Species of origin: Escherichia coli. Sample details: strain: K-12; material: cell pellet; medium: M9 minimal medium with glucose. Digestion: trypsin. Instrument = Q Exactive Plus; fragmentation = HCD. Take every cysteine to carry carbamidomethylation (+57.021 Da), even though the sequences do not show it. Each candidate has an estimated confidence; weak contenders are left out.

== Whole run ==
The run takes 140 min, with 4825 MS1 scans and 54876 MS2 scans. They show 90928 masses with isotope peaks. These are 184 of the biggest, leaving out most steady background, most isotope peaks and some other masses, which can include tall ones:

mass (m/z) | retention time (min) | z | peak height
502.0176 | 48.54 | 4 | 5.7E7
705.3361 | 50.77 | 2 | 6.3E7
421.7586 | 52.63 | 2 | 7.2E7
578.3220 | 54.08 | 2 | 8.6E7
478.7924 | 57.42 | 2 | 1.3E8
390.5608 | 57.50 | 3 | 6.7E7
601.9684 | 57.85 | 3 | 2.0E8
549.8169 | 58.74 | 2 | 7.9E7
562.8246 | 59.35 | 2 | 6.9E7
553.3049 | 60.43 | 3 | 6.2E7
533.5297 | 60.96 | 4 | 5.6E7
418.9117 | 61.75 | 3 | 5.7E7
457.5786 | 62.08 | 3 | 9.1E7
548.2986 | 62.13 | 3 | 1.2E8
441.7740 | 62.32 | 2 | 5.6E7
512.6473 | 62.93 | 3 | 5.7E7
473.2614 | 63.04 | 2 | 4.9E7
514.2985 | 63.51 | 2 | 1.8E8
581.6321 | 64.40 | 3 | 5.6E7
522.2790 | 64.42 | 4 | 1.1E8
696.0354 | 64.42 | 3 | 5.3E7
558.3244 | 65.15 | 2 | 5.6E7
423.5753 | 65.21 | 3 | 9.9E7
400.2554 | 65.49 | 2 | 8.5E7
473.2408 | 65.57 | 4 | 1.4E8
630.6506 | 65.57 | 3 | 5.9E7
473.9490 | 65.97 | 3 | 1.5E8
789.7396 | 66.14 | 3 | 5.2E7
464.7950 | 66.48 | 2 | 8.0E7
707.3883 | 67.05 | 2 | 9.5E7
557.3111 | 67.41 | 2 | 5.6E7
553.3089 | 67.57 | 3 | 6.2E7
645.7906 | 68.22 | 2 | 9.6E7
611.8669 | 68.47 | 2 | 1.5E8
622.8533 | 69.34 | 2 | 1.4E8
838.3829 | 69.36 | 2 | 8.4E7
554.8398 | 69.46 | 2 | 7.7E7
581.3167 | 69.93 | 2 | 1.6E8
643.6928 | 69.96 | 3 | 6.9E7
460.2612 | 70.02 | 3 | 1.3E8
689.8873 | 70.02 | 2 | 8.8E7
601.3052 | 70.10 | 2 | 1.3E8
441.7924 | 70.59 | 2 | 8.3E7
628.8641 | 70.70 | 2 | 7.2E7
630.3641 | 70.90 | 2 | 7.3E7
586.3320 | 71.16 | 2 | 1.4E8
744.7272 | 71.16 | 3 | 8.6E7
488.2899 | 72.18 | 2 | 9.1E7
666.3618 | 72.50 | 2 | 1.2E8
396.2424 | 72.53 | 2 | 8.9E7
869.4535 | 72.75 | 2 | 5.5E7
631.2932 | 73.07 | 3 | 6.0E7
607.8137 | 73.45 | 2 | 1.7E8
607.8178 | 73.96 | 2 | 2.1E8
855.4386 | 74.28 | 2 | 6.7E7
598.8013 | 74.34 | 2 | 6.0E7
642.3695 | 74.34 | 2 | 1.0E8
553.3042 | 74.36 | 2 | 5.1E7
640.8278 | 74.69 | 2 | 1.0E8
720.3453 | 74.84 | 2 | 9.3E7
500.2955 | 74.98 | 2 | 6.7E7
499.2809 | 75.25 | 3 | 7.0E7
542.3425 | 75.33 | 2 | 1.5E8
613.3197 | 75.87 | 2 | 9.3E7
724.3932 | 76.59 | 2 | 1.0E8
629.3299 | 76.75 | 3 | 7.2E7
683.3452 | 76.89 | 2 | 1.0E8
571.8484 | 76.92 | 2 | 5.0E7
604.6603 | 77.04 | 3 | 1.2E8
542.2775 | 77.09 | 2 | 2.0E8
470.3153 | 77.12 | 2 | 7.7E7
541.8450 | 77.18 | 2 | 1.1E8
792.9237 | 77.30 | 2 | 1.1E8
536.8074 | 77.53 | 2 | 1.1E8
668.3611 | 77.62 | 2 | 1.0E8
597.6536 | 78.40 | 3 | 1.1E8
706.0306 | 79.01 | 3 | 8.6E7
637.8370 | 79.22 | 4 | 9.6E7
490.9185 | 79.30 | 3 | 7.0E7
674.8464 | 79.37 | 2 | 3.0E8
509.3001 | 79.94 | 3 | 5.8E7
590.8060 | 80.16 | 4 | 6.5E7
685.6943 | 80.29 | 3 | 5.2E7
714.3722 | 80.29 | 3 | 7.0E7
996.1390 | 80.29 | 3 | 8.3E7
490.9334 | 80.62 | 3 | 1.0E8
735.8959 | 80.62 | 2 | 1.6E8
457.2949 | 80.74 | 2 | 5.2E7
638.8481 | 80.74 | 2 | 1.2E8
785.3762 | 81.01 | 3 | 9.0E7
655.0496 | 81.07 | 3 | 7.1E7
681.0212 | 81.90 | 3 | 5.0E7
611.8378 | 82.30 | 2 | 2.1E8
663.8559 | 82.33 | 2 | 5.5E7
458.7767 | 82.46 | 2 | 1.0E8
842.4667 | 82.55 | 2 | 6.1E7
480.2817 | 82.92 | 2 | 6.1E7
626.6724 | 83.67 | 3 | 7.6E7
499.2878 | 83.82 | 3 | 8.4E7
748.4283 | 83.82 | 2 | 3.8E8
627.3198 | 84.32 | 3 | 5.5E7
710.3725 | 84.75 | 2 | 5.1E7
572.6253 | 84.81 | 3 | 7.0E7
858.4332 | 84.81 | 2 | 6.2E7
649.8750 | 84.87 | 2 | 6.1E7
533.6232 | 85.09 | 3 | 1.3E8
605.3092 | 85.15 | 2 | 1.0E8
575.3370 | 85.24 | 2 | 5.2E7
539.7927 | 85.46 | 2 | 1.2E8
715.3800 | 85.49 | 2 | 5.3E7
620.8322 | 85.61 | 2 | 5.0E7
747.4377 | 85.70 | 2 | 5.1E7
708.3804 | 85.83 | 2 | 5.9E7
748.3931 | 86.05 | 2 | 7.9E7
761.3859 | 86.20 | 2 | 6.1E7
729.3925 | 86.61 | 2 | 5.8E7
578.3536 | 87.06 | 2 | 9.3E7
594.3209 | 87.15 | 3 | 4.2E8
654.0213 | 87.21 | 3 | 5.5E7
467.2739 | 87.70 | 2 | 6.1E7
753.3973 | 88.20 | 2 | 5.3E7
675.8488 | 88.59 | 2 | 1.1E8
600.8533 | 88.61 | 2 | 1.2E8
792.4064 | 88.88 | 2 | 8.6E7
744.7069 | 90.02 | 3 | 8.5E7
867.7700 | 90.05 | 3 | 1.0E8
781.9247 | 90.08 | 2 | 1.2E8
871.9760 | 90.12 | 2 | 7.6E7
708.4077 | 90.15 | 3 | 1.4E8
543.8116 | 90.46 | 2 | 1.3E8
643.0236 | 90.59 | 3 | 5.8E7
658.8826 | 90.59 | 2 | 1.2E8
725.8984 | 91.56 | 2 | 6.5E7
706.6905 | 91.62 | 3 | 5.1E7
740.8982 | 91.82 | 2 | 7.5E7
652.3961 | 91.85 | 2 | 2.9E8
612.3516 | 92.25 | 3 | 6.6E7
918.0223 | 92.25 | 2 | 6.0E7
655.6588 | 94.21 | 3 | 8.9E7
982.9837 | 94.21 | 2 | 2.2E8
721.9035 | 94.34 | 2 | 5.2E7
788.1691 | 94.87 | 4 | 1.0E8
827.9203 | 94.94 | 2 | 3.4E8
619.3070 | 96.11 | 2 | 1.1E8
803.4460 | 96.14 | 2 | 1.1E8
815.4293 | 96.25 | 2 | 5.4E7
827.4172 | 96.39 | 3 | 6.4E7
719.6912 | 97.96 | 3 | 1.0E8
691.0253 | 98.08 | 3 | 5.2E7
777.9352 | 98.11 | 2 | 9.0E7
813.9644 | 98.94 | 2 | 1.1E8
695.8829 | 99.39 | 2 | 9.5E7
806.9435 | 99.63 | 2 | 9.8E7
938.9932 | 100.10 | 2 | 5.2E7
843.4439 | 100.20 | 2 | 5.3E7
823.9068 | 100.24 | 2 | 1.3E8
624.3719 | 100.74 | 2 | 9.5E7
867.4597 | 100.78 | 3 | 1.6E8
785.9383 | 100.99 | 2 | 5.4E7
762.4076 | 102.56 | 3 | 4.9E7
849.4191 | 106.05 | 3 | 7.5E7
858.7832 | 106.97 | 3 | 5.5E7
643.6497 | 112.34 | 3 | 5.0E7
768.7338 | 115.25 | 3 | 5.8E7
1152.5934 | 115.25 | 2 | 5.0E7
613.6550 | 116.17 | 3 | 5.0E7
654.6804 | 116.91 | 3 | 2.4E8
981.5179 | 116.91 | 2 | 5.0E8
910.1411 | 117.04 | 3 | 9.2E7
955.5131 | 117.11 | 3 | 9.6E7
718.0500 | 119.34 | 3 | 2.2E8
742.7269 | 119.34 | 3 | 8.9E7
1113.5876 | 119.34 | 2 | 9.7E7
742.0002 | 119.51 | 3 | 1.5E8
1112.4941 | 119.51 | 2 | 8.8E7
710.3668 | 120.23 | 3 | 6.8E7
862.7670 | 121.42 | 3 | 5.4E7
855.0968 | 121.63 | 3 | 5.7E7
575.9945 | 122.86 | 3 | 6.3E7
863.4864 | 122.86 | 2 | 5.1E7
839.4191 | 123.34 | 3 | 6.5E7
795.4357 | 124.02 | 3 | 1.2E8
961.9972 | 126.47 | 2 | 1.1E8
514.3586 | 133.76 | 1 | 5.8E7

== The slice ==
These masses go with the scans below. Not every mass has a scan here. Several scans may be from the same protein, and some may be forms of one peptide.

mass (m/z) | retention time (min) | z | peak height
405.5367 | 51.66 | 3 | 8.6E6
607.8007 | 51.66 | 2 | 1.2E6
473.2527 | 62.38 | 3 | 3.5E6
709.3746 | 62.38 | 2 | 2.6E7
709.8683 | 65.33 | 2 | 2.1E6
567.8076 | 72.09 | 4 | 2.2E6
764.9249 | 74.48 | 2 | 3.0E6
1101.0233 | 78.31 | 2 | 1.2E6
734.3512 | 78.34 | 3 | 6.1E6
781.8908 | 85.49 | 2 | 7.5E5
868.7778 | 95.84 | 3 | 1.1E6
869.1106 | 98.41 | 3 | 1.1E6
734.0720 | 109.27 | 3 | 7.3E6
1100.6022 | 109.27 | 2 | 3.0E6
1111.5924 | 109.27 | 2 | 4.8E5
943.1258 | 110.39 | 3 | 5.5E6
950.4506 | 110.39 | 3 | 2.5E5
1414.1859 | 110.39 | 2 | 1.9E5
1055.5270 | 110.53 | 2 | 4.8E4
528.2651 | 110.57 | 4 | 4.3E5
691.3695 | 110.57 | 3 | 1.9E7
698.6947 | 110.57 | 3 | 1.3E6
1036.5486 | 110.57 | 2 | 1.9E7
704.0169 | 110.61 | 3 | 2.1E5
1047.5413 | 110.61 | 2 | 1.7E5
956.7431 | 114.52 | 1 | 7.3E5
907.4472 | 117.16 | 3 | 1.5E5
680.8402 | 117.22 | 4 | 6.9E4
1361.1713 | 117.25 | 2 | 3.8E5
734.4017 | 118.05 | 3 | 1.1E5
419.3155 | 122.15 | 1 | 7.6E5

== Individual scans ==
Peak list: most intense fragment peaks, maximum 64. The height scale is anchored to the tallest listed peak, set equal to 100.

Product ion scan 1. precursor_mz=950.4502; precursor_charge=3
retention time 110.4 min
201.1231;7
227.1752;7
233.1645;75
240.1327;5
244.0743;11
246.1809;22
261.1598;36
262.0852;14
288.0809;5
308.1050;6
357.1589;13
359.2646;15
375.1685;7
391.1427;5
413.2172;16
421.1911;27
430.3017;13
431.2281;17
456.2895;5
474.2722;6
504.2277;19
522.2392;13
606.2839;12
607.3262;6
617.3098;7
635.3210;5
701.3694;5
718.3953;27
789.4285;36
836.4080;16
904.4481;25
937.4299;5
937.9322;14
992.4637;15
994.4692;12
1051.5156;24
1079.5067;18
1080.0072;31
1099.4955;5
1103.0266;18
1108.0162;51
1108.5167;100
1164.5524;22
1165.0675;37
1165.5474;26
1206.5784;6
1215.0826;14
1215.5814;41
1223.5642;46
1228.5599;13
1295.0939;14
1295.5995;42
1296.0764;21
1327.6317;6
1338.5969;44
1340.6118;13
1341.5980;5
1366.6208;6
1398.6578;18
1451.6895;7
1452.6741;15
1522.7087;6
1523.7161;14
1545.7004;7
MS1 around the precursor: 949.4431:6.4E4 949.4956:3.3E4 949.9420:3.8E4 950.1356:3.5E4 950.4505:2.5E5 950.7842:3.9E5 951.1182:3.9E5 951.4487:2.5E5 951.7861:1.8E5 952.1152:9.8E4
Suggested sequence: LFCTLGGNIETVAIDGDFDACQALVK plus a sodium ion in place of a proton (+21.982 Da), site not determined
Probability: 90%
Alternatives: none found
Peaks accounted for:
y21++ 13C	1108.5167
a2	233.1645
y21++	1108.0162
y11	1223.5642
y12	1338.5969
b2	261.1598
y7	789.4285
y20++ 13C	1080.0072
y6	718.3953
b3	421.1911
y8	904.4481
y9	1051.5156
y22++	1164.5524
y2	246.1809
b4-H2O	504.2277
b13	1398.6578
y20++	1079.5067
y3	359.2646
internal CT	262.0852
y23++	1215.0826
y24++	1295.0939
b4	522.2392
b11	1228.5599
internal CTL-H2O	357.1589
y4	430.3017
internal CT-H2O	244.0743
internal TV	201.1231
y13	1451.6895
internal CTL	375.1685
b5-H2O	617.3098
a5	607.3262
y14	1522.7087
internal FC	308.1050
b12	1327.6317
y23-NH3++	1206.5784
y21-NH3++	1099.4955
b5	635.3210
internal DGD	288.0809
y17++	937.4299
y6-NH3	701.3694

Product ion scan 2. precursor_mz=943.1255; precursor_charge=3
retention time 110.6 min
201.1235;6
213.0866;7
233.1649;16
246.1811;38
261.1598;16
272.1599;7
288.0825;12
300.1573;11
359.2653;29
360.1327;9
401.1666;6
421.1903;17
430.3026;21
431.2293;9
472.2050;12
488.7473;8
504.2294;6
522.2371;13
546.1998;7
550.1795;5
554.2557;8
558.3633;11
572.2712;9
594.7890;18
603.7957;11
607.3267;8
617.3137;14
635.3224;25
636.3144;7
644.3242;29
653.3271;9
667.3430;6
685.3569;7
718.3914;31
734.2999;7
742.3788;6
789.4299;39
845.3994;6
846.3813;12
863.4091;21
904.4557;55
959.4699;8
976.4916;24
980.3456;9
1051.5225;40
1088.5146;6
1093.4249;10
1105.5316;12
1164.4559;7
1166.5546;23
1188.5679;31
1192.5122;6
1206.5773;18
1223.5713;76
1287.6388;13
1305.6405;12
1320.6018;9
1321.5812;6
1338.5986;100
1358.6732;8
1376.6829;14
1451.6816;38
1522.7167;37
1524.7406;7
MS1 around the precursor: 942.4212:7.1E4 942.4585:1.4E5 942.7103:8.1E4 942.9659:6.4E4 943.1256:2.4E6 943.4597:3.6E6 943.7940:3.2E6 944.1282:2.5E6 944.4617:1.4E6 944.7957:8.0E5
Against scan 1, this peptide measures about 21.97 Da lighter. Shared peaks include that scan's y6, y7, y8, y9, y11, y12, y13 and y14. Shifted by that mass: scan 1's b11 to 1206.5773, b12 to 1305.6405, b13 to 1376.6829.
Suggested sequence: LFCTLGGNIETVAIDGDFDACQALVK
Probability: 99%
Alternatives: none found
Peaks accounted for:
y12	1338.5986
y11	1223.5713
y8	904.4557
y9	1051.5225
y7	789.4299
y13	1451.6816
y2	246.1811
y14	1522.7167
b11-H2O	1188.5679
y6	718.3914
y3	359.2653
b5	635.3224
b9	976.4916
y10	1166.5546
y4	430.3026
b8	863.4091
b11	1206.5773
b3	421.1903
b2	261.1598
a2	233.1649
b13	1376.6829
b5-H2O	617.3137
b4	522.2371
b12-H2O	1287.6388
b8-NH3	846.3813
internal DGD	288.0825
b10	1105.5316
b12	1305.6405
internal AID	300.1573
y5	558.3633
internal ACQ	360.1327
a5	607.3267
b13-H2O	1358.6732
b9-NH3	959.4699
internal TLG	272.1599
y12-NH3	1321.5812
b4-H2O	504.2294
internal TV	201.1235
internal IDGD	401.1666
b10-NH3	1088.5146
b8-H2O	845.3994

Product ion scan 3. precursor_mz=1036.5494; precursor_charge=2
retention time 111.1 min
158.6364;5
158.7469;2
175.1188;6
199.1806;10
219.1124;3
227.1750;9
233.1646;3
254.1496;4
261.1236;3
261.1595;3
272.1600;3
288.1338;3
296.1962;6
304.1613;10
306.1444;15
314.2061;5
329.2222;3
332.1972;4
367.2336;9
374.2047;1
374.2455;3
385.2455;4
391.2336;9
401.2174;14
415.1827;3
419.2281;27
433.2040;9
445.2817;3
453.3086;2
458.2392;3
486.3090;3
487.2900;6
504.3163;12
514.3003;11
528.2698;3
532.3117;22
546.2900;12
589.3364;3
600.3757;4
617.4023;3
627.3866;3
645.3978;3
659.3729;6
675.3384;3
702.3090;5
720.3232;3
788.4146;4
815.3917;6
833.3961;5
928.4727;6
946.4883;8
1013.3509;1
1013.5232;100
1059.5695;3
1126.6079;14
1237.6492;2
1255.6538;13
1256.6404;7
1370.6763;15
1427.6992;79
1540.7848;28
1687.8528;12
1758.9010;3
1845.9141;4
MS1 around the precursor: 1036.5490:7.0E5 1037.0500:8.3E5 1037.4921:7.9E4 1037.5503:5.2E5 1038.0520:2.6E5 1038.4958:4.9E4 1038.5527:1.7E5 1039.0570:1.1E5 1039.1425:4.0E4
Suggested sequence: ILSAFIGDEIPQEILEER
Probability: 99%
Alternatives: none found
Peaks accounted for:
y8	1013.5232
y12	1427.6992
y13	1540.7848
internal LSAF	419.2281
b5	532.3117
internal SAF	306.1444
y11	1370.6763
y9	1126.6079
y10	1255.6538
y14	1687.8528
a5	504.3163
y4	546.2900
b5-H2O	514.3003
y2	304.1613
a2	199.1806
b2	227.1750
b4-H2O	367.2336
y3	433.2040
b9	946.4883
b3-H2O	296.1962
y5	659.3729
y1	175.1188
b9-H2O	928.4727
b3	314.2061
y6	788.4146
internal LSA-H2O	254.1496
internal AFI	332.1972
b4	385.2455
y16	1845.9141
a6	617.4023
b6	645.3978
internal SAF-H2O	288.1338
internal FI	261.1595
internal LSA	272.1600
b10	1059.5695
b6-H2O	627.3866
internal FI-CO	233.1646
internal IGDE	415.1827
y15	1758.9010
internal AF	219.1124
y10-H2O	1237.6492

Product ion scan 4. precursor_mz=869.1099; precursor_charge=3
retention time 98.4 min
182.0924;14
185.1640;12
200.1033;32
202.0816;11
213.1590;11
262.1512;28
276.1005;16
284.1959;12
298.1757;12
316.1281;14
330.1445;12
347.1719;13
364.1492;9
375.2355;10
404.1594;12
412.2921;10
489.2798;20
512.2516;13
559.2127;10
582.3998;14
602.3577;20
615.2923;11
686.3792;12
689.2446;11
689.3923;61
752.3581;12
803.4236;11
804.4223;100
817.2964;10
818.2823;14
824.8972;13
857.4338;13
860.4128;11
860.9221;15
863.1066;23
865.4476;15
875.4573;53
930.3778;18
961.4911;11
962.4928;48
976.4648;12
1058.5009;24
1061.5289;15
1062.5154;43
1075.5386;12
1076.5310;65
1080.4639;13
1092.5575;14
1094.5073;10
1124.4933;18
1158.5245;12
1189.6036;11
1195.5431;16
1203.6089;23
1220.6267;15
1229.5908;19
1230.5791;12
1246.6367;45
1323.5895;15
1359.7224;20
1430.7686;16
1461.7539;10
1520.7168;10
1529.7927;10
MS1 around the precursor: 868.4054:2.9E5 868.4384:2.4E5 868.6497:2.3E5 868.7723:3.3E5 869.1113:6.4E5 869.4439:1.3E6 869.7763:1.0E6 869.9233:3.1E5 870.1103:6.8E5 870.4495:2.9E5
Suggested sequence: QAFDDEELKVALGLNSAN[Deamidated]SINISR
Probability: 99%
Alternatives: none found
Peaks accounted for:
y7	804.4223
y10	1076.5310
y6	689.3923
y8	875.4573
y9	962.4928
y12	1246.6367
b2	200.1033
y2	262.1512
precursor-H2O+++	863.1066
y22++	1203.6089
y13	1359.7224
y4	489.2798
y5	602.3577
b8-H2O	930.3778
y14	1430.7686
b7-NH3	818.2823
b2-H2O	182.0924
b3	347.1719
b10-NH3	1158.5245
internal VAL	284.1959
b3-NH3	330.1445
y11	1189.6036
internal NS	202.0816
b6-NH3	689.2446
b11-NH3++	615.2923
internal LKVA	412.2921
y3	375.2355
b14	1529.7927
b7-H2O	817.2964
b5-H2O	559.2127

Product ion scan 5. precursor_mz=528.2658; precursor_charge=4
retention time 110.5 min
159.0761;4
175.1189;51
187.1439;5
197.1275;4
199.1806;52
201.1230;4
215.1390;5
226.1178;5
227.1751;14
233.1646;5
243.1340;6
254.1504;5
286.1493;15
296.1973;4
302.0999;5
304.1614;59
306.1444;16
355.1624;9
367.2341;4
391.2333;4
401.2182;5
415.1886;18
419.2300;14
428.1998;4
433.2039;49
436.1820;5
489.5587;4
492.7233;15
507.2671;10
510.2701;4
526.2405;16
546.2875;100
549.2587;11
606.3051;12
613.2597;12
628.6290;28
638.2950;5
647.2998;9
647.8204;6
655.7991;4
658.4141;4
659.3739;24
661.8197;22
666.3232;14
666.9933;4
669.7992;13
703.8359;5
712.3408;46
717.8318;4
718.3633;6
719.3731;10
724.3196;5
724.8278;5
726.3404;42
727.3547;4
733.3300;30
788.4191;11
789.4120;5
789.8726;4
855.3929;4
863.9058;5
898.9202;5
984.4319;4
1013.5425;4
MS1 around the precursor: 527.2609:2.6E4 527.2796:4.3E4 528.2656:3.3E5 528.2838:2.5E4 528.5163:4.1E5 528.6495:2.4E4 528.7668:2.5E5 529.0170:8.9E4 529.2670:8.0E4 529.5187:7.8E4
Relative to scan 3, this peptide measures about 37.95 Da heavier. The peaks in common include scan 3's b2, y1, y2, y3, y4, y5 and y6. Shifted by that mass: scan 3's b9 to 984.4319.
Suggested sequence: ILSAFIGDEIPQEILEER with a calcium ion in place of two protons (+37.947 Da) (unlocalised)
Probability: 90%
Alternatives: none found
Peaks accounted for:
y4	546.2875
y2	304.1614
a2	199.1806
y1	175.1189
y3	433.2039
y12++	733.3300
y5	659.3739
y3-H2O	415.1886
internal SAF	306.1444
y2-H2O	286.1493
internal LSAF	419.2300
b2	227.1751
y6	788.4191
y8++	507.2671
internal PQE	355.1624
internal EI	243.1340
internal PQ	226.1178
y15++	898.9202
internal EI-CO	215.1390
y12-H2O++ 13C	724.8278
y12-H2O++	724.3196
b3-H2O	296.1973
b9	984.4319
b8	855.3929
y13++	789.8726
internal SA	159.0761
b4-H2O	367.2341
internal LS	201.1230

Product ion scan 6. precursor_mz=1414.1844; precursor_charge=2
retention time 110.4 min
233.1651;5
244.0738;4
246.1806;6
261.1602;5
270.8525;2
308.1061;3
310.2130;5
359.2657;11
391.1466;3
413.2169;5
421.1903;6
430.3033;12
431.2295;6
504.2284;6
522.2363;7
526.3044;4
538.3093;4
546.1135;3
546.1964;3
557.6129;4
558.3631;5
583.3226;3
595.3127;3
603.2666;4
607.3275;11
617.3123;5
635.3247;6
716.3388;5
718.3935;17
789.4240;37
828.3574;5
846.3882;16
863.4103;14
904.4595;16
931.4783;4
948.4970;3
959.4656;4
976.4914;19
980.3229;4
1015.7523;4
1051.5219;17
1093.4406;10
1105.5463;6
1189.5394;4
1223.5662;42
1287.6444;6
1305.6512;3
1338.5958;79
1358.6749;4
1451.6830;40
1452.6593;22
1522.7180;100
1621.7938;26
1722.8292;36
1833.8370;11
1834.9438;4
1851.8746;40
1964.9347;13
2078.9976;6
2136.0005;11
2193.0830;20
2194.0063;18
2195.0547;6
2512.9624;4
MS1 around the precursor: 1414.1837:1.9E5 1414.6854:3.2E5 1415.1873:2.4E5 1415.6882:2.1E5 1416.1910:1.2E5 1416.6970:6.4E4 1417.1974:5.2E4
Same neutral mass as scan 2, at another charge and at about the same time. Shared peaks include that scan's y6, y7, y8, y9, y11, y12, y13 and y14.
Suggested sequence: LFCTLGGNIETVAIDGDFDACQALVK
Probability: 99%
Alternatives: none found
Peaks accounted for:
y14	1522.7180
y12	1338.5958
y11	1223.5662
y17	1851.8746
y13	1451.6830
y7	789.4240
y16	1722.8292
y15	1621.7938
y21	2193.0830
b9	976.4914
y9	1051.5219
y6	718.3935
y8	904.4595
b8-NH3	846.3882
b8	863.4103
y18	1964.9347
y4	430.3033
y3	359.2657
y20	2136.0005
a5	607.3275
y17-H2O	1833.8370
b4	522.2363
y2	246.1806
y19	2078.9976
b4-H2O	504.2284
b10	1105.5463
b3	421.1903
b12-H2O	1287.6444
b5	635.3247
b2	261.1602
b5-H2O	617.3123
y5	558.3631
a2	233.1651
b11-NH3	1189.5394
b13-H2O	1358.6749
b9-NH3	959.4656
b12	1305.6512
a9	948.4970
internal FC	308.1061

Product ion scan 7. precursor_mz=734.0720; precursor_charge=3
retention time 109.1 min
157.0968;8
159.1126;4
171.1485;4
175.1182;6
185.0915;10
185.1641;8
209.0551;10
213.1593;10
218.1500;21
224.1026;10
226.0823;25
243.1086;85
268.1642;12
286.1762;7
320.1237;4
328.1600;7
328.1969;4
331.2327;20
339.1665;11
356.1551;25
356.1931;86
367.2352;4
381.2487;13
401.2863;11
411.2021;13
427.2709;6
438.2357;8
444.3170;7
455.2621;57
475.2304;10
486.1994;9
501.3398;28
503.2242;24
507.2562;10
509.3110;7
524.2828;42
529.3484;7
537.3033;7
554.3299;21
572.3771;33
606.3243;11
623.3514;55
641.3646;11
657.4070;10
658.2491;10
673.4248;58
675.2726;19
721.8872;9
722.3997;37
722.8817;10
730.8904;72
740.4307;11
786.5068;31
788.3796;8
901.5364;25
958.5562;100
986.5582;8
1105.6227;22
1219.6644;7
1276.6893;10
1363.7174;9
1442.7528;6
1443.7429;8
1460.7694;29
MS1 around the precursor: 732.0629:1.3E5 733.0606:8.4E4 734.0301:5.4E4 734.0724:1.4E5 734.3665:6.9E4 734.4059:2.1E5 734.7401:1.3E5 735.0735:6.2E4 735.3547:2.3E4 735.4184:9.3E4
Suggested sequence: NQLVVSVPSGNFGDLTAGLLAK
Probability: 99%
Alternatives: none found
Peaks accounted for:
y10	958.5562
b3	356.1931
b2	243.1086
y15++	730.8904
y7	673.4248
b4	455.2621
b6-H2O	623.3514
y6	572.3771
y8	786.5068
y15	1460.7694
y5	501.3398
internal PSGN	356.1551
y9	901.5364
b2-NH3	226.0823
internal PSGNF	503.2242
y11	1105.6227
b5	554.3299
y2	218.1500
y3	331.2327
internal VVS-H2O	268.1642
b6	641.3646
b3-NH3	339.1665
b7	740.4307
y13	1276.6893
internal LV	213.1593
internal PS	185.0915
y14	1363.7174
y15-H2O++	721.8872
internal LV-CO	185.1641
internal PS-CO	157.0968
b4-NH3	438.2357
y15-NH3	1443.7429
y4	444.3170
internal VVS	286.1762
b5-NH3	537.3033
y12	1219.6644
y15-H2O	1442.7528
internal FGD	320.1237
a3	328.1969

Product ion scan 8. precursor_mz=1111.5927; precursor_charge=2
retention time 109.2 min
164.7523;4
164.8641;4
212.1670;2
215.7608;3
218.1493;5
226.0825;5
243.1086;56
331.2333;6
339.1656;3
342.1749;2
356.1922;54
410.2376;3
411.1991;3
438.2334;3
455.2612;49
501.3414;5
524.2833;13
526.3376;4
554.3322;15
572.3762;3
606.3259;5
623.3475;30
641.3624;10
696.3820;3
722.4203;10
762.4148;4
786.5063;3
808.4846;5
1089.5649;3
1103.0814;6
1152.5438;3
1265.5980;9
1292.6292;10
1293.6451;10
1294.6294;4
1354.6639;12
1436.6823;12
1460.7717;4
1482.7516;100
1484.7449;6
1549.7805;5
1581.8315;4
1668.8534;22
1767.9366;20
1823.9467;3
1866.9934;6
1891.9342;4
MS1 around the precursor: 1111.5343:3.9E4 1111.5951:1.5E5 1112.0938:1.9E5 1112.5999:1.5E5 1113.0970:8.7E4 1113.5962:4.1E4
Relative to scan 7, the neutral mass is about 21.98 Da heavier. Recurring here: that scan's b4, b5, b6, y2, y3, y5, y6 and y8. Shifted by that mass: that scan's y15 to 1482.7516.
Suggested sequence: NQLVVSVPSGNFGDLTAGLLAK with a sodium ion in place of a proton (+21.982 Da) (unlocalised)
Probability: 90%
Alternatives: none found
Peaks accounted for:
y15	1482.7516
b2	243.1086
b3	356.1922
b4	455.2612
b6-H2O	623.3475
y17	1668.8534
y18	1767.9366
b5	554.3322
b14	1436.6823
b7-H2O	722.4203
b6	641.3624
y3	331.2333
precursor-NH3++	1103.0814
y19	1866.9934
y2	218.1493
b2-NH3	226.0825
b15	1549.7805
y5	501.3414
y16	1581.8315
a5	526.3376
b19	1891.9342
b3-NH3	339.1656
y6	572.3762
y8	786.5063
b4-NH3	438.2334

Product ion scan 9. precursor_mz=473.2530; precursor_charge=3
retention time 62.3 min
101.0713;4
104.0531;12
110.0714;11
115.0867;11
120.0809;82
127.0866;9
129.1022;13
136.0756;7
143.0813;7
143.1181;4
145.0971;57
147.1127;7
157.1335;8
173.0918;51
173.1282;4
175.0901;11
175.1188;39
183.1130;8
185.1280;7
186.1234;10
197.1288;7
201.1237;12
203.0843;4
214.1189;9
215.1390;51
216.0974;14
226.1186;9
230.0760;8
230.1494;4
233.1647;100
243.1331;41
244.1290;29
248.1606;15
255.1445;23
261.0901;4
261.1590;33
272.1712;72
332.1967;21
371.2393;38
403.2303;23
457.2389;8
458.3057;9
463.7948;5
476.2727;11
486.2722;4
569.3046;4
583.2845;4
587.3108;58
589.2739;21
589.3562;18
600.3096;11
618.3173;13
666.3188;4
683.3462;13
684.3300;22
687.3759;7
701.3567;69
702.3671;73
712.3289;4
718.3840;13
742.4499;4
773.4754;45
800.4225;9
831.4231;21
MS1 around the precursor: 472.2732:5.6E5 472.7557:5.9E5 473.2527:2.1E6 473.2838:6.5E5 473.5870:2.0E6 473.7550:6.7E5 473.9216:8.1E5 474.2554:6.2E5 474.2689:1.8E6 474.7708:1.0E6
Suggested sequence: FIAATNVNDTVPR
Probability: 99%
Alternatives: none found
Peaks accounted for:
a2	233.1647
immonium F	120.0809
y2	272.1712
y6	701.3567
y5	587.3108
internal AT-CO	145.0971
internal AT	173.0918
y1	175.1188
y3	371.2393
b2	261.1590
internal AAT	244.1290
y2-NH3	255.1445
b4	403.2303
y6-NH3	684.3300
b3	332.1967
internal TN	216.0974
b6	618.3173
y6-H2O	683.3462
internal TV	201.1237
internal AA-CO	115.0867
b6-H2O	600.3096
y3++	186.1234
y7	800.4225
internal AAT-H2O	226.1186
internal NV	214.1189
internal ND	230.0760
internal TV-H2O	183.1130
internal IA-CO	157.1335
internal VP	197.1288
internal AA	143.0813
internal IA	185.1280
internal TV-CO	173.1282
y5-H2O	569.3046
b5-H2O	486.2722

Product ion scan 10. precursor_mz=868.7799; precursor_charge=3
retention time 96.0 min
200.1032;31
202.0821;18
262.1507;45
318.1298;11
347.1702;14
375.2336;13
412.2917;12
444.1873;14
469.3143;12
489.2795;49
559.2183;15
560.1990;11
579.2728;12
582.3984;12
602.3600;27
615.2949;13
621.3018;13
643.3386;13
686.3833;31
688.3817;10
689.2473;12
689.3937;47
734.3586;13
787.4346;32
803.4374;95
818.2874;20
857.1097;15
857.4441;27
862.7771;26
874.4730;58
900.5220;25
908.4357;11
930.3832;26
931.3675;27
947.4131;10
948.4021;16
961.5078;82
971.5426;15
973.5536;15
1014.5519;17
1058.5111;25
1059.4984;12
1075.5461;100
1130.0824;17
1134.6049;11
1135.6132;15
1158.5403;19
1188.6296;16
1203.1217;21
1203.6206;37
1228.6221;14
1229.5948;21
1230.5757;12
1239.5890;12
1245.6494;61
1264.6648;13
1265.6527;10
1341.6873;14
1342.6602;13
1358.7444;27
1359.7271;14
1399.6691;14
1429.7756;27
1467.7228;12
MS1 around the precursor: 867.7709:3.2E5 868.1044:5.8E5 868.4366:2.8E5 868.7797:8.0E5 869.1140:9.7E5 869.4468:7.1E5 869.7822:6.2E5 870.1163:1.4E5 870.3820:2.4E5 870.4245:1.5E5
Compared with scan 4, the neutral mass is about 0.99 Da lighter. Recurring here: scan 4's b2, b3, y2, y3, y4, y5 and y6. Shifted by that mass: that scan's y7 to 803.4374, y8 to 874.4730, y9 to 961.5078, y10 to 1075.5461, y11 to 1188.6296.
Suggested sequence: QAFDDEELKVALGLNSANSINISR
Probability: 99%
Alternatives: none found
Peaks accounted for:
y10	1075.5461
y7	803.4374
y9	961.5078
y12	1245.6494
y8	874.4730
y4	489.2795
y6	689.3937
y2	262.1507
y22++ 13C	1203.6206
b2	200.1032
y8-NH3	857.4441
y14	1429.7756
y13	1358.7444
b8-NH3	931.3675
y5	602.3600
b8-H2O	930.3832
precursor-H2O+++	862.7771
y22++	1203.1217
b7-NH3	818.2874
b10-NH3	1158.5403
internal NS	202.0821
y19++	1014.5519
b8	948.4021
y11	1188.6296
b5-H2O	559.2183
b4-H2O	444.1873
b3	347.1702
b13-NH3	1399.6691
y12-NH3	1228.6221
b12-H2O	1341.6873
b11-NH3++	615.2949
b12-NH3	1342.6602
y3	375.2336
b6-NH3	689.2473
internal LKVA	412.2917
b10-H2O++	579.2728
b5-NH3	560.1990

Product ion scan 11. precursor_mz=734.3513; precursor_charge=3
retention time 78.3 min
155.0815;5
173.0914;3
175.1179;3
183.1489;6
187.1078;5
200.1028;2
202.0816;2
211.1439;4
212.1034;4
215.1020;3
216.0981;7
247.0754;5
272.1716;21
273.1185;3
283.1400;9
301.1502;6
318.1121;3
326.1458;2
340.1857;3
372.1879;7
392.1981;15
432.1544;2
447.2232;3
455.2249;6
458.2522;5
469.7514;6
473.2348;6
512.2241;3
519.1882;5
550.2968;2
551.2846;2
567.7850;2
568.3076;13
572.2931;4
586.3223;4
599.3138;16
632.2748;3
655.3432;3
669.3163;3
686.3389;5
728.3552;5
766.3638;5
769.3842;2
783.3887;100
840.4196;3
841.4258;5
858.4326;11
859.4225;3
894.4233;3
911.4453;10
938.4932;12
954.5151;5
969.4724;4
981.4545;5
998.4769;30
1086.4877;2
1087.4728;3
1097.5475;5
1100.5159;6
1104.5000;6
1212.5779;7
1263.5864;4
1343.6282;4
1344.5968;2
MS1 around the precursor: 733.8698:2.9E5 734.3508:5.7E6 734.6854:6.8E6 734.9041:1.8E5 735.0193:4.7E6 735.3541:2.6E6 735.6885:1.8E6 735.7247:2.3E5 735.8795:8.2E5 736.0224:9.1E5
Suggested sequence: ATQATLSNAMDVSQPNNWPR
Probability: 99%
Alternatives: none found
Peaks accounted for:
y6	783.3887
y8	998.4769
y2	272.1716
y6++	392.1981
b6-H2O	568.3076
b9	858.4326
y7	911.4453
b3-H2O	283.1400
internal SQ	216.0981
b4	372.1879
y10	1212.5779
b11	1104.5000
b3	301.1502
b5	473.2348
b5-H2O	455.2249
internal MD	247.0754
y3	458.2522
y5	686.3389
y9	1097.5475
b2-H2O	155.0815
y8-NH3	981.4545
internal VS	187.1078
precursor-H2O+++	728.3552
y6-NH3	766.3638
y4	572.2931
y11	1343.6282
b6	586.3223
internal PN	212.1034
y7-NH3	894.4233
internal PNNW	512.2241
b9-H2O	840.4196
internal SNA	273.1185
b7-H2O	655.3432
b2	173.0914
y1	175.1179
y5-NH3	669.3163
b11-NH3	1087.4728
internal AMD	318.1121
internal DV	215.1020
internal NAMD	432.1544
b8-H2O	769.3842
internal SN	202.0816
internal QA	200.1028
b11-H2O	1086.4877
internal PNN	326.1458
Apparently also in the isolation window: GQYGHVVIDMYPLEPGSNPK/3 at m/z 734.36, with y6 599.3138, y9 938.4932, b9 969.4724, b10 1100.5159, b11 1263.5864

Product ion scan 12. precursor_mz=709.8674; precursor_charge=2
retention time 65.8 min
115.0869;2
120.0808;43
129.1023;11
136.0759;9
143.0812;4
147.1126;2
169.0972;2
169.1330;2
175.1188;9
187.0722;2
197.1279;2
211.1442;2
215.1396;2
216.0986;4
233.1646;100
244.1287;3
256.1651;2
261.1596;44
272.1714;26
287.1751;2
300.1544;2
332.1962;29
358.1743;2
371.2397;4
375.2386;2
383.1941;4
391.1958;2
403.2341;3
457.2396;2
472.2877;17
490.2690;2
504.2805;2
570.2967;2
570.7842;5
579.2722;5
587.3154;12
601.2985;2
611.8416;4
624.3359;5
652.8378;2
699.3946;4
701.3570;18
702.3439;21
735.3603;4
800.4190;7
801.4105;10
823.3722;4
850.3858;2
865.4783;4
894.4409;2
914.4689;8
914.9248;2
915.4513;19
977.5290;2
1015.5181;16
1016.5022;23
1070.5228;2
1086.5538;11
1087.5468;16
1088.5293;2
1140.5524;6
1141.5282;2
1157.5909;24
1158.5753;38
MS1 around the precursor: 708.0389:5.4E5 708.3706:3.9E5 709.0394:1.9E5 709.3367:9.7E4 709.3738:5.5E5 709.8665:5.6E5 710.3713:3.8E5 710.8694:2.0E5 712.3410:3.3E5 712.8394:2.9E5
Against scan 9, the neutral mass is about 0.98 Da heavier. The peaks in common include scan 9's b2, b3, b4, y1, y2, y3 and y5. Moved by the same mass: scan 9's y6 to 702.3439, y7 to 801.4105.
Suggested sequence: FIAATNVN[Deamidated]DTVPR
Probability: 70%
Alternatives: FIAATN[Deamidated]VNDTVPR - 30%
Localization is not certain.
Peaks accounted for, assuming the first:
a2	233.1646
b2	261.1596
immonium F	120.0808
y11	1158.5753
b3	332.1962
y2	272.1714
y9	1016.5022
y6	702.3439
y8	915.4513
precursor-NH3++	701.3570
y4	472.2877
y10	1087.5468
y5	587.3154
y7	801.4105
y1	175.1188
y11-H2O++	570.7842
internal TN	216.0986
y3	371.2397
internal AA	143.0812
internal AAT	244.1287
b4	403.2341
a4	375.2386
internal AA-CO	115.0869
internal IAA	256.1651
internal VP-CO	169.1330
internal VP	197.1279
internal AATN	358.1743
b5	504.2805
b6-NH3	601.2985

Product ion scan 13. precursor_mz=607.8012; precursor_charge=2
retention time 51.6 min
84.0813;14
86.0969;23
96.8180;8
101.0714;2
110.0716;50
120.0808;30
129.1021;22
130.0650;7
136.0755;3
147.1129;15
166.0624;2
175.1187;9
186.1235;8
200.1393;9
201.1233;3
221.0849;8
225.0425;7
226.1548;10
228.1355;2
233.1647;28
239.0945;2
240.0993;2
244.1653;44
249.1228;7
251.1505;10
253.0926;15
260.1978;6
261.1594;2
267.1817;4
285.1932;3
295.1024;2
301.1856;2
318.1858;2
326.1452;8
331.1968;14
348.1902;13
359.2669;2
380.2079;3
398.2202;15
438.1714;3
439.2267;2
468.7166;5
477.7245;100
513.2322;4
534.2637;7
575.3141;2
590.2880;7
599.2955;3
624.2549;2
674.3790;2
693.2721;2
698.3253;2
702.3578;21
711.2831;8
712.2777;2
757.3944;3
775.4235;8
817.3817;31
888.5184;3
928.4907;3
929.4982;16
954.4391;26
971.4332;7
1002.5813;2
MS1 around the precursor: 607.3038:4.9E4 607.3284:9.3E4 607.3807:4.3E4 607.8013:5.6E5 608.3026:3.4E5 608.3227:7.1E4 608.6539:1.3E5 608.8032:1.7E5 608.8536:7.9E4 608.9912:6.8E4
Suggested sequence: FLHDGQWSPK
Probability: 99%
Alternatives: none found
Peaks accounted for:
y8++	477.7245
immonium H	110.0716
y2	244.1653
y7	817.3817
immonium F	120.0808
a2	233.1647
y8	954.4391
immonium L/I	86.0969
y1-H2O	129.1021
y6	702.3578
internal HD	253.0926
b3	398.2202
y1	147.1129
immonium K-NH3	84.0813
y3	331.1968
y2-H2O	226.1548
internal LH	251.1505
b8	971.4332
y9++	534.2637
y8-H2O++	468.7166
internal HDGQ	438.1714
b3-H2O	380.2079
immonium Q	101.0714
b2	261.1594
b6	698.3253

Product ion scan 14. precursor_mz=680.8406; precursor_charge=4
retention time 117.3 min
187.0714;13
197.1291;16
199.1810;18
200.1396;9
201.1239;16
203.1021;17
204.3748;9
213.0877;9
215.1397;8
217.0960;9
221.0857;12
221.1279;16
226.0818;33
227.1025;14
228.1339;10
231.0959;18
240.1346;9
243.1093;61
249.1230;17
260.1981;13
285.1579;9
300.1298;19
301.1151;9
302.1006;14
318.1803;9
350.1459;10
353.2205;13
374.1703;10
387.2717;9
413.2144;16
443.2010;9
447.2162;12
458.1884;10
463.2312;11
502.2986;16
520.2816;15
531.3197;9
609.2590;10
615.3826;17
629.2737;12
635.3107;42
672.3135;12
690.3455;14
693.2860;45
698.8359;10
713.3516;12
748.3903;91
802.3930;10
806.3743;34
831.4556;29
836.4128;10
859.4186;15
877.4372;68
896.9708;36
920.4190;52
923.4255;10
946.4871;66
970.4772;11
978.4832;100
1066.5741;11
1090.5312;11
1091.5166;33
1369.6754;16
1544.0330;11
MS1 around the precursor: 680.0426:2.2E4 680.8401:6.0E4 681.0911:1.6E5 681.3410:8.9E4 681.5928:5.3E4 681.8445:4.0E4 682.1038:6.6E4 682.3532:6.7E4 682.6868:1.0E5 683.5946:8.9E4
Suggested sequence: NQGLFFPHDLPEFSLTEIDEMLK
Probability: 90%
Alternatives: none found
Peaks accounted for:
y8	978.4832
y6	748.3903
y7	877.4372
b2	243.1093
y5	635.3107
b14-H2O++	806.3743
b2-NH3	226.0818
b3	300.1298
b4	413.2144
y7-H2O	859.4186
y4	520.2816
y2	260.1981
internal PHDL	463.2312
internal PHD	350.1459
internal PEF	374.1703
internal GLF	318.1803

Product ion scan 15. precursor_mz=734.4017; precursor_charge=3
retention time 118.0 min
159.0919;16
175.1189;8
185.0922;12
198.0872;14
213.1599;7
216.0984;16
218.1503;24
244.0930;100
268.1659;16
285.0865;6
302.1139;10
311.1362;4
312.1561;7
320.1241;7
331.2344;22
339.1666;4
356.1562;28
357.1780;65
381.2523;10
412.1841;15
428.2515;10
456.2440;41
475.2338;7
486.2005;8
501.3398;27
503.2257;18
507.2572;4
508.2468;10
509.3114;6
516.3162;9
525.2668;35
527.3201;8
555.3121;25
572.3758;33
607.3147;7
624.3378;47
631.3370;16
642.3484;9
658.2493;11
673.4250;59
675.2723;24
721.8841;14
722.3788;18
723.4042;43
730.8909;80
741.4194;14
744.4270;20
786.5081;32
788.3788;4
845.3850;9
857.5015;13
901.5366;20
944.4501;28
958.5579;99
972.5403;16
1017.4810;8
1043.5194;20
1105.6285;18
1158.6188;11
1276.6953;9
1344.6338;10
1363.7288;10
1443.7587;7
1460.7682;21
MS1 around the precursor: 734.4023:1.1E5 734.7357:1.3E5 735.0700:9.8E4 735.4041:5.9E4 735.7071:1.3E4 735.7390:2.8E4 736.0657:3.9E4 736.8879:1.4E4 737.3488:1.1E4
Against scan 7, this peptide measures about 0.99 Da heavier. The peaks in common include that scan's y8, y9, y10, y11, y13, y14, y15 and y15++. Moved by the same mass: scan 7's b2 to 244.0930, b3 to 357.1780, b4 to 456.2440, b5 to 555.3121, b6 to 642.3484.
Suggested sequence: N[Deamidated]QLVVSVPSGNFGDLTAGLLAK
Probability: 95%
Alternatives: NQ[Deamidated]LVVSVPSGNFGDLTAGLLAK - 5%
Localization is not certain.
Peaks accounted for, assuming the first:
b2	244.0930
y10	958.5579
y15++	730.8909
b3	357.1780
y7	673.4250
b6-H2O	624.3378
b7-H2O	723.4042
b4	456.2440
y6	572.3758
y8	786.5081
internal PSGN	356.1562
y5	501.3398
b5	555.3121
y2	218.1503
y3	331.2344
y15	1460.7682
y9	901.5366
y11	1105.6285
internal PSGNF	503.2257
y15-NH3++	722.3788
a2	216.0984
y15-H2O++	721.8841
b7	741.4194
internal PS	185.0922
a4	428.2515
y14	1363.7288
y13	1276.6953
b6	642.3484
a5	527.3201
internal LV	213.1599
internal FGD	320.1241
y15-NH3	1443.7587
b3-H2O	339.1666

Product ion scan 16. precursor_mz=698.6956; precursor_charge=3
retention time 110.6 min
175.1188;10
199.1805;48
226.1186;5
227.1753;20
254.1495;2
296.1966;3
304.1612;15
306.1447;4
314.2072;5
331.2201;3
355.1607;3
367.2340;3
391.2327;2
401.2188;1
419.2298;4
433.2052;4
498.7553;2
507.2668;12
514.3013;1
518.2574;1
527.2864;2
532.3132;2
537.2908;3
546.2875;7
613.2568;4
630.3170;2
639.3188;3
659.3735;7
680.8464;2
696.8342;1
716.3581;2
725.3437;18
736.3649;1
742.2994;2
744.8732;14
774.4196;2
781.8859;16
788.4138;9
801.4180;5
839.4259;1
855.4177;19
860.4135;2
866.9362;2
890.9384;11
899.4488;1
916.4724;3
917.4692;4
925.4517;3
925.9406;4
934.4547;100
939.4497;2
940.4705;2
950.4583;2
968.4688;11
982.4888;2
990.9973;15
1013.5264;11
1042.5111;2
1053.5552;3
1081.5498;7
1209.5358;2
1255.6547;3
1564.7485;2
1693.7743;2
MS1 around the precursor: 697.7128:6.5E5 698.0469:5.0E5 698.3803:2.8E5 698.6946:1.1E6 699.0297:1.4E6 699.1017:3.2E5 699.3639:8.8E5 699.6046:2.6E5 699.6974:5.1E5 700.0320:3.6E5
Relative to scan 3, the neutral mass is about 21.98 Da heavier. Shared peaks include that scan's y1, y2, y3, y4, y5, y6, y8 and y10. Moved by the same mass: that scan's b9 to 968.4688, b10 to 1081.5498.
Suggested sequence: ILSAFIGDEIPQEILEER plus a sodium ion in place of a proton (+21.982 Da), site not determined
Probability: 90%
Alternatives: none found
Peaks accounted for:
y16++	934.4547
a2	199.1805
b2	227.1753
y14++	855.4177
y12++	725.3437
y13++	781.8859
y17++	990.9973
y2	304.1612
y8++	507.2668
b9	968.4688
y15++	890.9384
y8	1013.5264
y1	175.1188
y6	788.4138
y4	546.2875
y5	659.3735
b10	1081.5498
internal PQ	226.1186
b3	314.2072
internal LSAF	419.2298
internal SAF	306.1447
y7 13C	917.4692
y3	433.2052
y16-NH3++	925.9406
y7	916.4724
a10	1053.5552
internal PQE	355.1607
y10	1255.6547
y16-H2O++	925.4517
b4-H2O	367.2340
b3-H2O	296.1966
y8-NH3++	498.7553
y17-NH3++	982.4888
a9	940.4705
b5	532.3132
b9-H2O	950.4583
y11++	696.8342
b5-H2O	514.3013
b8	839.4259
y7-NH3	899.4488

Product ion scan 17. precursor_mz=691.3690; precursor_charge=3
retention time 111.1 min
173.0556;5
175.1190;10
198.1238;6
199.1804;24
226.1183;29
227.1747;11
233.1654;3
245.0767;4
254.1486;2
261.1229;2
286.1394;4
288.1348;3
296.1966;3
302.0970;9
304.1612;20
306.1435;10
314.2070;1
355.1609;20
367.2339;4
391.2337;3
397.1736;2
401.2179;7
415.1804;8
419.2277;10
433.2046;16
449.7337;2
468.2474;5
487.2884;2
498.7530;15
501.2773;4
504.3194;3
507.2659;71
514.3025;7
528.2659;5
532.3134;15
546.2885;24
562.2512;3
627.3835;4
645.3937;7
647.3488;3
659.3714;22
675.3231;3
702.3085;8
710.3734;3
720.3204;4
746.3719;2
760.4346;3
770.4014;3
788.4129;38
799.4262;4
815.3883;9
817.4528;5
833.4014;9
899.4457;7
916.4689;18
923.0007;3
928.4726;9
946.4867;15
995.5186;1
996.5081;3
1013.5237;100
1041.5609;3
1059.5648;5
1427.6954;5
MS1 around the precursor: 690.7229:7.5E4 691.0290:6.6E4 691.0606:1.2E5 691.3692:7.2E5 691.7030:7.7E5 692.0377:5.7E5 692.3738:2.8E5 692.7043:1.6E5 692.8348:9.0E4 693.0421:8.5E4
The same neutral mass as scan 3, at another charge and at about the same time. Recurring here: that scan's y1, y2, y3, y4, y5, y6, y8 and y12.
Suggested sequence: ILSAFIGDEIPQEILEER
Probability: 99%
Alternatives: none found
Peaks accounted for:
y8	1013.5237
y8++	507.2659
y6	788.4129
internal PQ	226.1183
y4	546.2885
a2	199.1804
y5	659.3714
internal PQE	355.1609
y2	304.1612
y7	916.4689
y3	433.2046
y8-NH3++	498.7530
b5	532.3134
b9	946.4867
b2	227.1747
internal LSAF	419.2277
y1	175.1190
internal SAF	306.1435
b9-H2O	928.4726
internal GDE	302.0970
internal IGDE	415.1804
b5-H2O	514.3025
y7-NH3	899.4457
b6	645.3937
internal PQ-CO	198.1238
internal EIPQ	468.2474
b8	817.4528
y12	1427.6954
internal GD	173.0556
b10	1059.5648
b4-H2O	367.2339
b8-H2O	799.4262
internal IGD	286.1394
internal DE	245.0767
b6-H2O	627.3835
y6-H2O	770.4014
b3-H2O	296.1966
a5	504.3194
b10-H2O	1041.5609
y8-NH3	996.5081
internal SAF-H2O	288.1348
internal PQEILE	710.3734
y7-H2O++	449.7337
y8-H2O	995.5186
b3	314.2070

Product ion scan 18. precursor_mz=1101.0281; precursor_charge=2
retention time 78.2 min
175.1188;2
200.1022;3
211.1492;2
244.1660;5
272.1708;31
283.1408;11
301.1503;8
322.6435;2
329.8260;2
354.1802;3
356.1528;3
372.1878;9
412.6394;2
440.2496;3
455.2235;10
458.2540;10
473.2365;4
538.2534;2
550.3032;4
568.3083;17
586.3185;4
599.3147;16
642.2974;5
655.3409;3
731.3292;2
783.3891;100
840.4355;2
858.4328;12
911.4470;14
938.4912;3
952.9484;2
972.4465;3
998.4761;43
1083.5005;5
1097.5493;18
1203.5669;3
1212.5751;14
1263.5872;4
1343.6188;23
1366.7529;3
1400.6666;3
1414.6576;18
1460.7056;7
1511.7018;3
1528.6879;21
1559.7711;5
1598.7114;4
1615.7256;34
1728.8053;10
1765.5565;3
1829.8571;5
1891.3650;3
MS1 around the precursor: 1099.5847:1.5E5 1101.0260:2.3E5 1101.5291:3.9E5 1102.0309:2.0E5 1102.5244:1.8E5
Same neutral mass as scan 11, in a different charge state and at about the same time. Shared peaks include scan 11's y2, y3, y6, y7, y8, y9, y10 and y11.
Suggested sequence: ATQATLSNAMDVSQPNNWPR
Probability: 99%
Alternatives: none found
Peaks accounted for:
y6	783.3891
y8	998.4761
y14	1615.7256
y2	272.1708
y11	1343.6188
y13	1528.6879
y9	1097.5493
y12	1414.6576
b6-H2O	568.3083
y10	1212.5751
y7	911.4470
b9	858.4328
b3-H2O	283.1408
y15	1728.8053
b5-H2O	455.2235
y3	458.2540
b4	372.1878
b3	301.1503
y16	1829.8571
b5	473.2365
y14-NH3	1598.7114
b6	586.3185
internal QA	200.1022
b7-H2O	655.3409
b10-NH3	972.4465
b12	1203.5669
b4-H2O	354.1802
y1	175.1188

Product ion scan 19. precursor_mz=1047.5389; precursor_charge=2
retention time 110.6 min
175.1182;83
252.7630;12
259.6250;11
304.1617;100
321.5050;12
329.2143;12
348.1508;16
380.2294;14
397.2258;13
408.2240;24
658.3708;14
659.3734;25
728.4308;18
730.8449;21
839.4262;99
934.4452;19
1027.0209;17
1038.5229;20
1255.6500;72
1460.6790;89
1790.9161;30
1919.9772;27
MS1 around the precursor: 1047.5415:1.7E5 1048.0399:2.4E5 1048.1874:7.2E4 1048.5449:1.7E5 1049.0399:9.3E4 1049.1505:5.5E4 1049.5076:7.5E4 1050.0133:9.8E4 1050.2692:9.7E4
Suggested sequence: ILSAFIGDEIPQEILEER plus a sodium ion in place of a proton (+21.982 Da), site not determined
Probability: 25%
Alternatives: none found
Peaks accounted for:
y2	304.1617
b8	839.4262
y1	175.1182
y10	1255.6500
b16	1790.9161
b17	1919.9772
y5	659.3734
precursor-H2O++	1038.5229
y16++	934.4452

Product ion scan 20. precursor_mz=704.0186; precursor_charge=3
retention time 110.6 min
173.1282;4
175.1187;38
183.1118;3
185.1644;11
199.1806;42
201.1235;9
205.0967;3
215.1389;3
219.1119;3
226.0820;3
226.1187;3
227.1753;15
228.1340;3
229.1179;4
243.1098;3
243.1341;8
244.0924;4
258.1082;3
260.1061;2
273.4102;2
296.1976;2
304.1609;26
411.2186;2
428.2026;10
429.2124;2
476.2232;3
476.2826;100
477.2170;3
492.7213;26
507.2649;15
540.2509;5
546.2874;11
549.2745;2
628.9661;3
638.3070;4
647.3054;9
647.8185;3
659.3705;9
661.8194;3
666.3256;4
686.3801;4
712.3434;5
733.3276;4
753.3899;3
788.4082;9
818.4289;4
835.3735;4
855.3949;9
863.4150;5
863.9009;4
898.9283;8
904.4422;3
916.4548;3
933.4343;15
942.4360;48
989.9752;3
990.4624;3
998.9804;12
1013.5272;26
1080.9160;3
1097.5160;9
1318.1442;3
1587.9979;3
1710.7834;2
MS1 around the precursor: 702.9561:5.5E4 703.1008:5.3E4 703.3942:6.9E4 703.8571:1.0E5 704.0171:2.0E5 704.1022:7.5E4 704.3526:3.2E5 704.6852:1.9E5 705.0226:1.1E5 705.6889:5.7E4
Same neutral mass as scan 5, at another charge and at about the same time. Recurring here: that scan's y1, y2, y4, y5, y6, y8++, y12++ and y15++.
Suggested sequence: ILSAFIGDEIPQEILEER with a calcium ion in place of two protons (+37.947 Da) (unlocalised)
Probability: 90%
Alternatives: none found
Peaks accounted for:
y16++	942.4360
a2	199.1806
y1	175.1187
y2	304.1609
y8	1013.5272
b2	227.1753
y16-H2O++	933.4343
y8++	507.2649
y17++	998.9804
y4	546.2874
b8	855.3949
internal LS	201.1235
y5	659.3705
b10	1097.5160
y6	788.4082
y15++	898.9283
internal EI	243.1341
y12++	733.3276
y17+++	666.3256
internal LS-CO	173.1282
internal QE	258.1082
internal EI-CO	215.1389
internal PQ	226.1187
y17-H2O++	989.9752
internal LS-H2O	183.1118
y17-NH3++	990.4624
internal AF	219.1119
b3-H2O	296.1976

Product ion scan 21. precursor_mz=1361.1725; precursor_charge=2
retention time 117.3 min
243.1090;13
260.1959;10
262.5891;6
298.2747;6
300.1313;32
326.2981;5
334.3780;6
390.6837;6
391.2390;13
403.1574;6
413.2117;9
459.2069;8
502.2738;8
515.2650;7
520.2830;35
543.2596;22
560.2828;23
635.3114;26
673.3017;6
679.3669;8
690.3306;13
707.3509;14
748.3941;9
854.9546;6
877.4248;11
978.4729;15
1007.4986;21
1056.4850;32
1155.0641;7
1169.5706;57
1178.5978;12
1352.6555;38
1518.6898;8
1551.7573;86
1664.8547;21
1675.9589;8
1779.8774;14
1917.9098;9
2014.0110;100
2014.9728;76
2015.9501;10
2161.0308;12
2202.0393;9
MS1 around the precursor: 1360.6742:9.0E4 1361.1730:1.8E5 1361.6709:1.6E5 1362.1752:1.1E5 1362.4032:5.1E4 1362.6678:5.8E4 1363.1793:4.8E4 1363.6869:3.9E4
Suggested sequence: NQGLFFPHDLPEFSLTEIDEMLK with an M+1 precursor
Probability: 99%
Alternatives: none found
Peaks accounted for:
y17	2014.0110
y13	1551.7573
b10	1169.5706
y4	520.2830
b9	1056.4850
b3	300.1313
y5	635.3114
b5	560.2828
b5-NH3	543.2596
y17++	1007.4986
y14	1664.8547
y8	978.4729
y15	1779.8774
b6	707.3509
y3	391.2390
b2	243.1090
b6-NH3	690.3306
y18	2161.0308
y10	1178.5978
y7	877.4248
y2	260.1959
b4	413.2117
y6	748.3941
y4-H2O	502.2738
internal TEID	459.2069

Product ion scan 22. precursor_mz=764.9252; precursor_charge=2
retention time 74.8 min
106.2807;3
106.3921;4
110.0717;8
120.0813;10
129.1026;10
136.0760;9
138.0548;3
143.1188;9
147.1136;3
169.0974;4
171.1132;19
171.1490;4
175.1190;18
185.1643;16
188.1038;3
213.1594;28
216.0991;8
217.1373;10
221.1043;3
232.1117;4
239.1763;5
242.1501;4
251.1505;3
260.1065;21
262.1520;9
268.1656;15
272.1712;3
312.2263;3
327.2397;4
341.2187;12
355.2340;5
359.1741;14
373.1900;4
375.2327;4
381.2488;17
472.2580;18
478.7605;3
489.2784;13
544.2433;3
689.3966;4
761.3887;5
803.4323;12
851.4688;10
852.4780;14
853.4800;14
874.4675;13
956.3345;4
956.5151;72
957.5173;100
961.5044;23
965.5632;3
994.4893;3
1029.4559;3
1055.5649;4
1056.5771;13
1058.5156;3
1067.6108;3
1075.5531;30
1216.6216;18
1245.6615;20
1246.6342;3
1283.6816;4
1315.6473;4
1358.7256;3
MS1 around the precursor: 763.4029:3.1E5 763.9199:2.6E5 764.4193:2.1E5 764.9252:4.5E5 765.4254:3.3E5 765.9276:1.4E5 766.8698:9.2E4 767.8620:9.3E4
Relative to scan 10, this peptide measures about 1075.48 Da lighter. Recurring here: that scan's y4, y6, y7, y8, y9, y10, y12 and y13.
Suggested sequence: VALGLNSANSINISR
Probability: 99%
Alternatives: none found
Peaks accounted for:
y10	1075.5531
y9	961.5044
y12	1245.6615
b2	171.1132
y4-NH3	472.2580
y1	175.1190
y8	874.4675
y4	489.2784
y7	803.4323
b4	341.2187
a2	143.1188
y2	262.1520
internal ALGL	355.2340
internal ALG	242.1501
y6	689.3966
y3	375.2327
y10-NH3	1058.5156
y13	1358.7256

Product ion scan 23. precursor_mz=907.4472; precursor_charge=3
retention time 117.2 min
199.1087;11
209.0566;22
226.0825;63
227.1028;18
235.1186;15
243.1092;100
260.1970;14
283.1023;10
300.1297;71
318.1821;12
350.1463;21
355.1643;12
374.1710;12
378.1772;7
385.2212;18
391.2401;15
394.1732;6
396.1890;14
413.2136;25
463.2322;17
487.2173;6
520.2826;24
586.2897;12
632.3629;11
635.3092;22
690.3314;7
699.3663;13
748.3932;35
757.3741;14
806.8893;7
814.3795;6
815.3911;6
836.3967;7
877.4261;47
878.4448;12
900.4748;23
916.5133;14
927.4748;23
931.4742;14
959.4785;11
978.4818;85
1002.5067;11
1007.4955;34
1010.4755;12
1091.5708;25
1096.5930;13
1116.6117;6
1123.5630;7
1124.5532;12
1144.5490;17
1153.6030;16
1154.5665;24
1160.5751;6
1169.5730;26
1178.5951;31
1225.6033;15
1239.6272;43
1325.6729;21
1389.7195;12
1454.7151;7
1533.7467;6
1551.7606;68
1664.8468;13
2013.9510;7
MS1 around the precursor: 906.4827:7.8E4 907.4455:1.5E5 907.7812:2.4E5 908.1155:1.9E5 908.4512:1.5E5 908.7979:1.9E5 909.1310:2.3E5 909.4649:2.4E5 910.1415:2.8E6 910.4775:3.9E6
Same neutral mass as scan 14, in a different charge state and at about the same time. Shared peaks include that scan's b3, b4, y2, y4, y5, y6, y7 and y8.
Suggested sequence: NQGLFFPHDLPEFSLTEIDEMLK
Probability: 99%
Alternatives: none found
Peaks accounted for:
b2	243.1092
y8	978.4818
b3	300.1297
y13	1551.7606
b2-NH3	226.0825
y7	877.4261
y21++	1239.6272
y6	748.3932
y17++	1007.4955
y10	1178.5951
b10	1169.5730
y9	1091.5708
b4	413.2136
y19++	1154.5665
y4	520.2826
y5	635.3092
y11	1325.6729
internal PHD	350.1463
internal PE	227.1028
a4	385.2212
internal PHDL	463.2322
internal PH	235.1186
y3	391.2401
b4-NH3	396.1890
y2	260.1970
y14	1664.8468
internal GLF	318.1821
internal PEF	374.1710
internal PE-CO	199.1087
b3-NH3	283.1023
y12	1454.7151
b6-NH3	690.3314
b14-NH3++	806.8893
b14++	815.3911
y10-H2O	1160.5751
y13-H2O	1533.7467

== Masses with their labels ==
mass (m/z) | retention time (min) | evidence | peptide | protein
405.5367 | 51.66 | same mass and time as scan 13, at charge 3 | FLHDGQWSPK | thrC
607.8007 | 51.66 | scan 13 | FLHDGQWSPK | thrC
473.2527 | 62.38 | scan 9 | FIAATNVNDTVPR | thrC
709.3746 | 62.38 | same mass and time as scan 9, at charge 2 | FIAATNVNDTVPR | thrC
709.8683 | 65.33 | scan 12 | FIAATNVN[Deamidated]DTVPR (site uncertain) | thrC
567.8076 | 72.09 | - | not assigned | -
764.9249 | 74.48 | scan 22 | VALGLNSANSINISR | thrC
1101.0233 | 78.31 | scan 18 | ATQATLSNAMDVSQPNNWPR | thrC
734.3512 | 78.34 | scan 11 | ATQATLSNAMDVSQPNNWPR | thrC
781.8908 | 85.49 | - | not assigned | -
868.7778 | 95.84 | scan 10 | QAFDDEELKVALGLNSANSINISR | thrC
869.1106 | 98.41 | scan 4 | QAFDDEELKVALGLNSAN[Deamidated]SINISR | thrC
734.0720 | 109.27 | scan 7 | NQLVVSVPSGNFGDLTAGLLAK | thrC
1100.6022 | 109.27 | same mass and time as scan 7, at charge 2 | NQLVVSVPSGNFGDLTAGLLAK | thrC
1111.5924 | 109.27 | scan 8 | NQLVVSVPSGNFGDLTAGLLAK and a sodium ion in place of a proton (+21.982 Da), position not fixed by the fragments | thrC
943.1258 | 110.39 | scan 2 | LFCTLGGNIETVAIDGDFDACQALVK | thrC
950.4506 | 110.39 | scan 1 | LFCTLGGNIETVAIDGDFDACQALVK and a sodium ion in place of a proton (+21.982 Da), position not fixed by the fragments | thrC
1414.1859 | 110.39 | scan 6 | LFCTLGGNIETVAIDGDFDACQALVK | thrC
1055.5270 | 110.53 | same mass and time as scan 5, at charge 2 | ILSAFIGDEIPQEILEER with a calcium ion in place of two protons (+37.947 Da); the site is not settled | thrC
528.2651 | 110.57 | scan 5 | ILSAFIGDEIPQEILEER and a calcium ion in place of two protons (+37.947 Da), position not fixed by the fragments | thrC
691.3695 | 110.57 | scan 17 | ILSAFIGDEIPQEILEER | thrC
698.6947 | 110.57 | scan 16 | ILSAFIGDEIPQEILEER plus a sodium ion in place of a proton (+21.982 Da), site not determined | thrC
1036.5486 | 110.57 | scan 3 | ILSAFIGDEIPQEILEER | thrC
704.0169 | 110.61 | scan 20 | ILSAFIGDEIPQEILEER and a calcium ion in place of two protons (+37.947 Da), position not fixed by the fragments | thrC
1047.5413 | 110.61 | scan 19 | ILSAFIGDEIPQEILEER, carrying a sodium ion in place of a proton (+21.982 Da) at an undetermined site (only a guess) | thrC, if the peptide is right
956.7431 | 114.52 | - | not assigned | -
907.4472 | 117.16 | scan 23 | NQGLFFPHDLPEFSLTEIDEMLK | thrC
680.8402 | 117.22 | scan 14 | NQGLFFPHDLPEFSLTEIDEMLK | thrC
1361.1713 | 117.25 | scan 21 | NQGLFFPHDLPEFSLTEIDEMLK with an M+1 precursor | thrC
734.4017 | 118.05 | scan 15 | N[Deamidated]QLVVSVPSGNFGDLTAGLLAK (site uncertain) | thrC
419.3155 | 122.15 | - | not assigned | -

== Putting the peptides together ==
- Scans 1, 2, 3, 4, 5, 6, 7, 8, 9, 10, 11, 12, 13, 14, 15, 16, 17, 18, 20, 21, 22 and 23: 9 peptides of Threonine synthase (thrC, P00934). These scans cover residues 26-48, 58-75, 169-218, 239-260 and 269-311 of its 428 residues. Scan 19 may belong here too.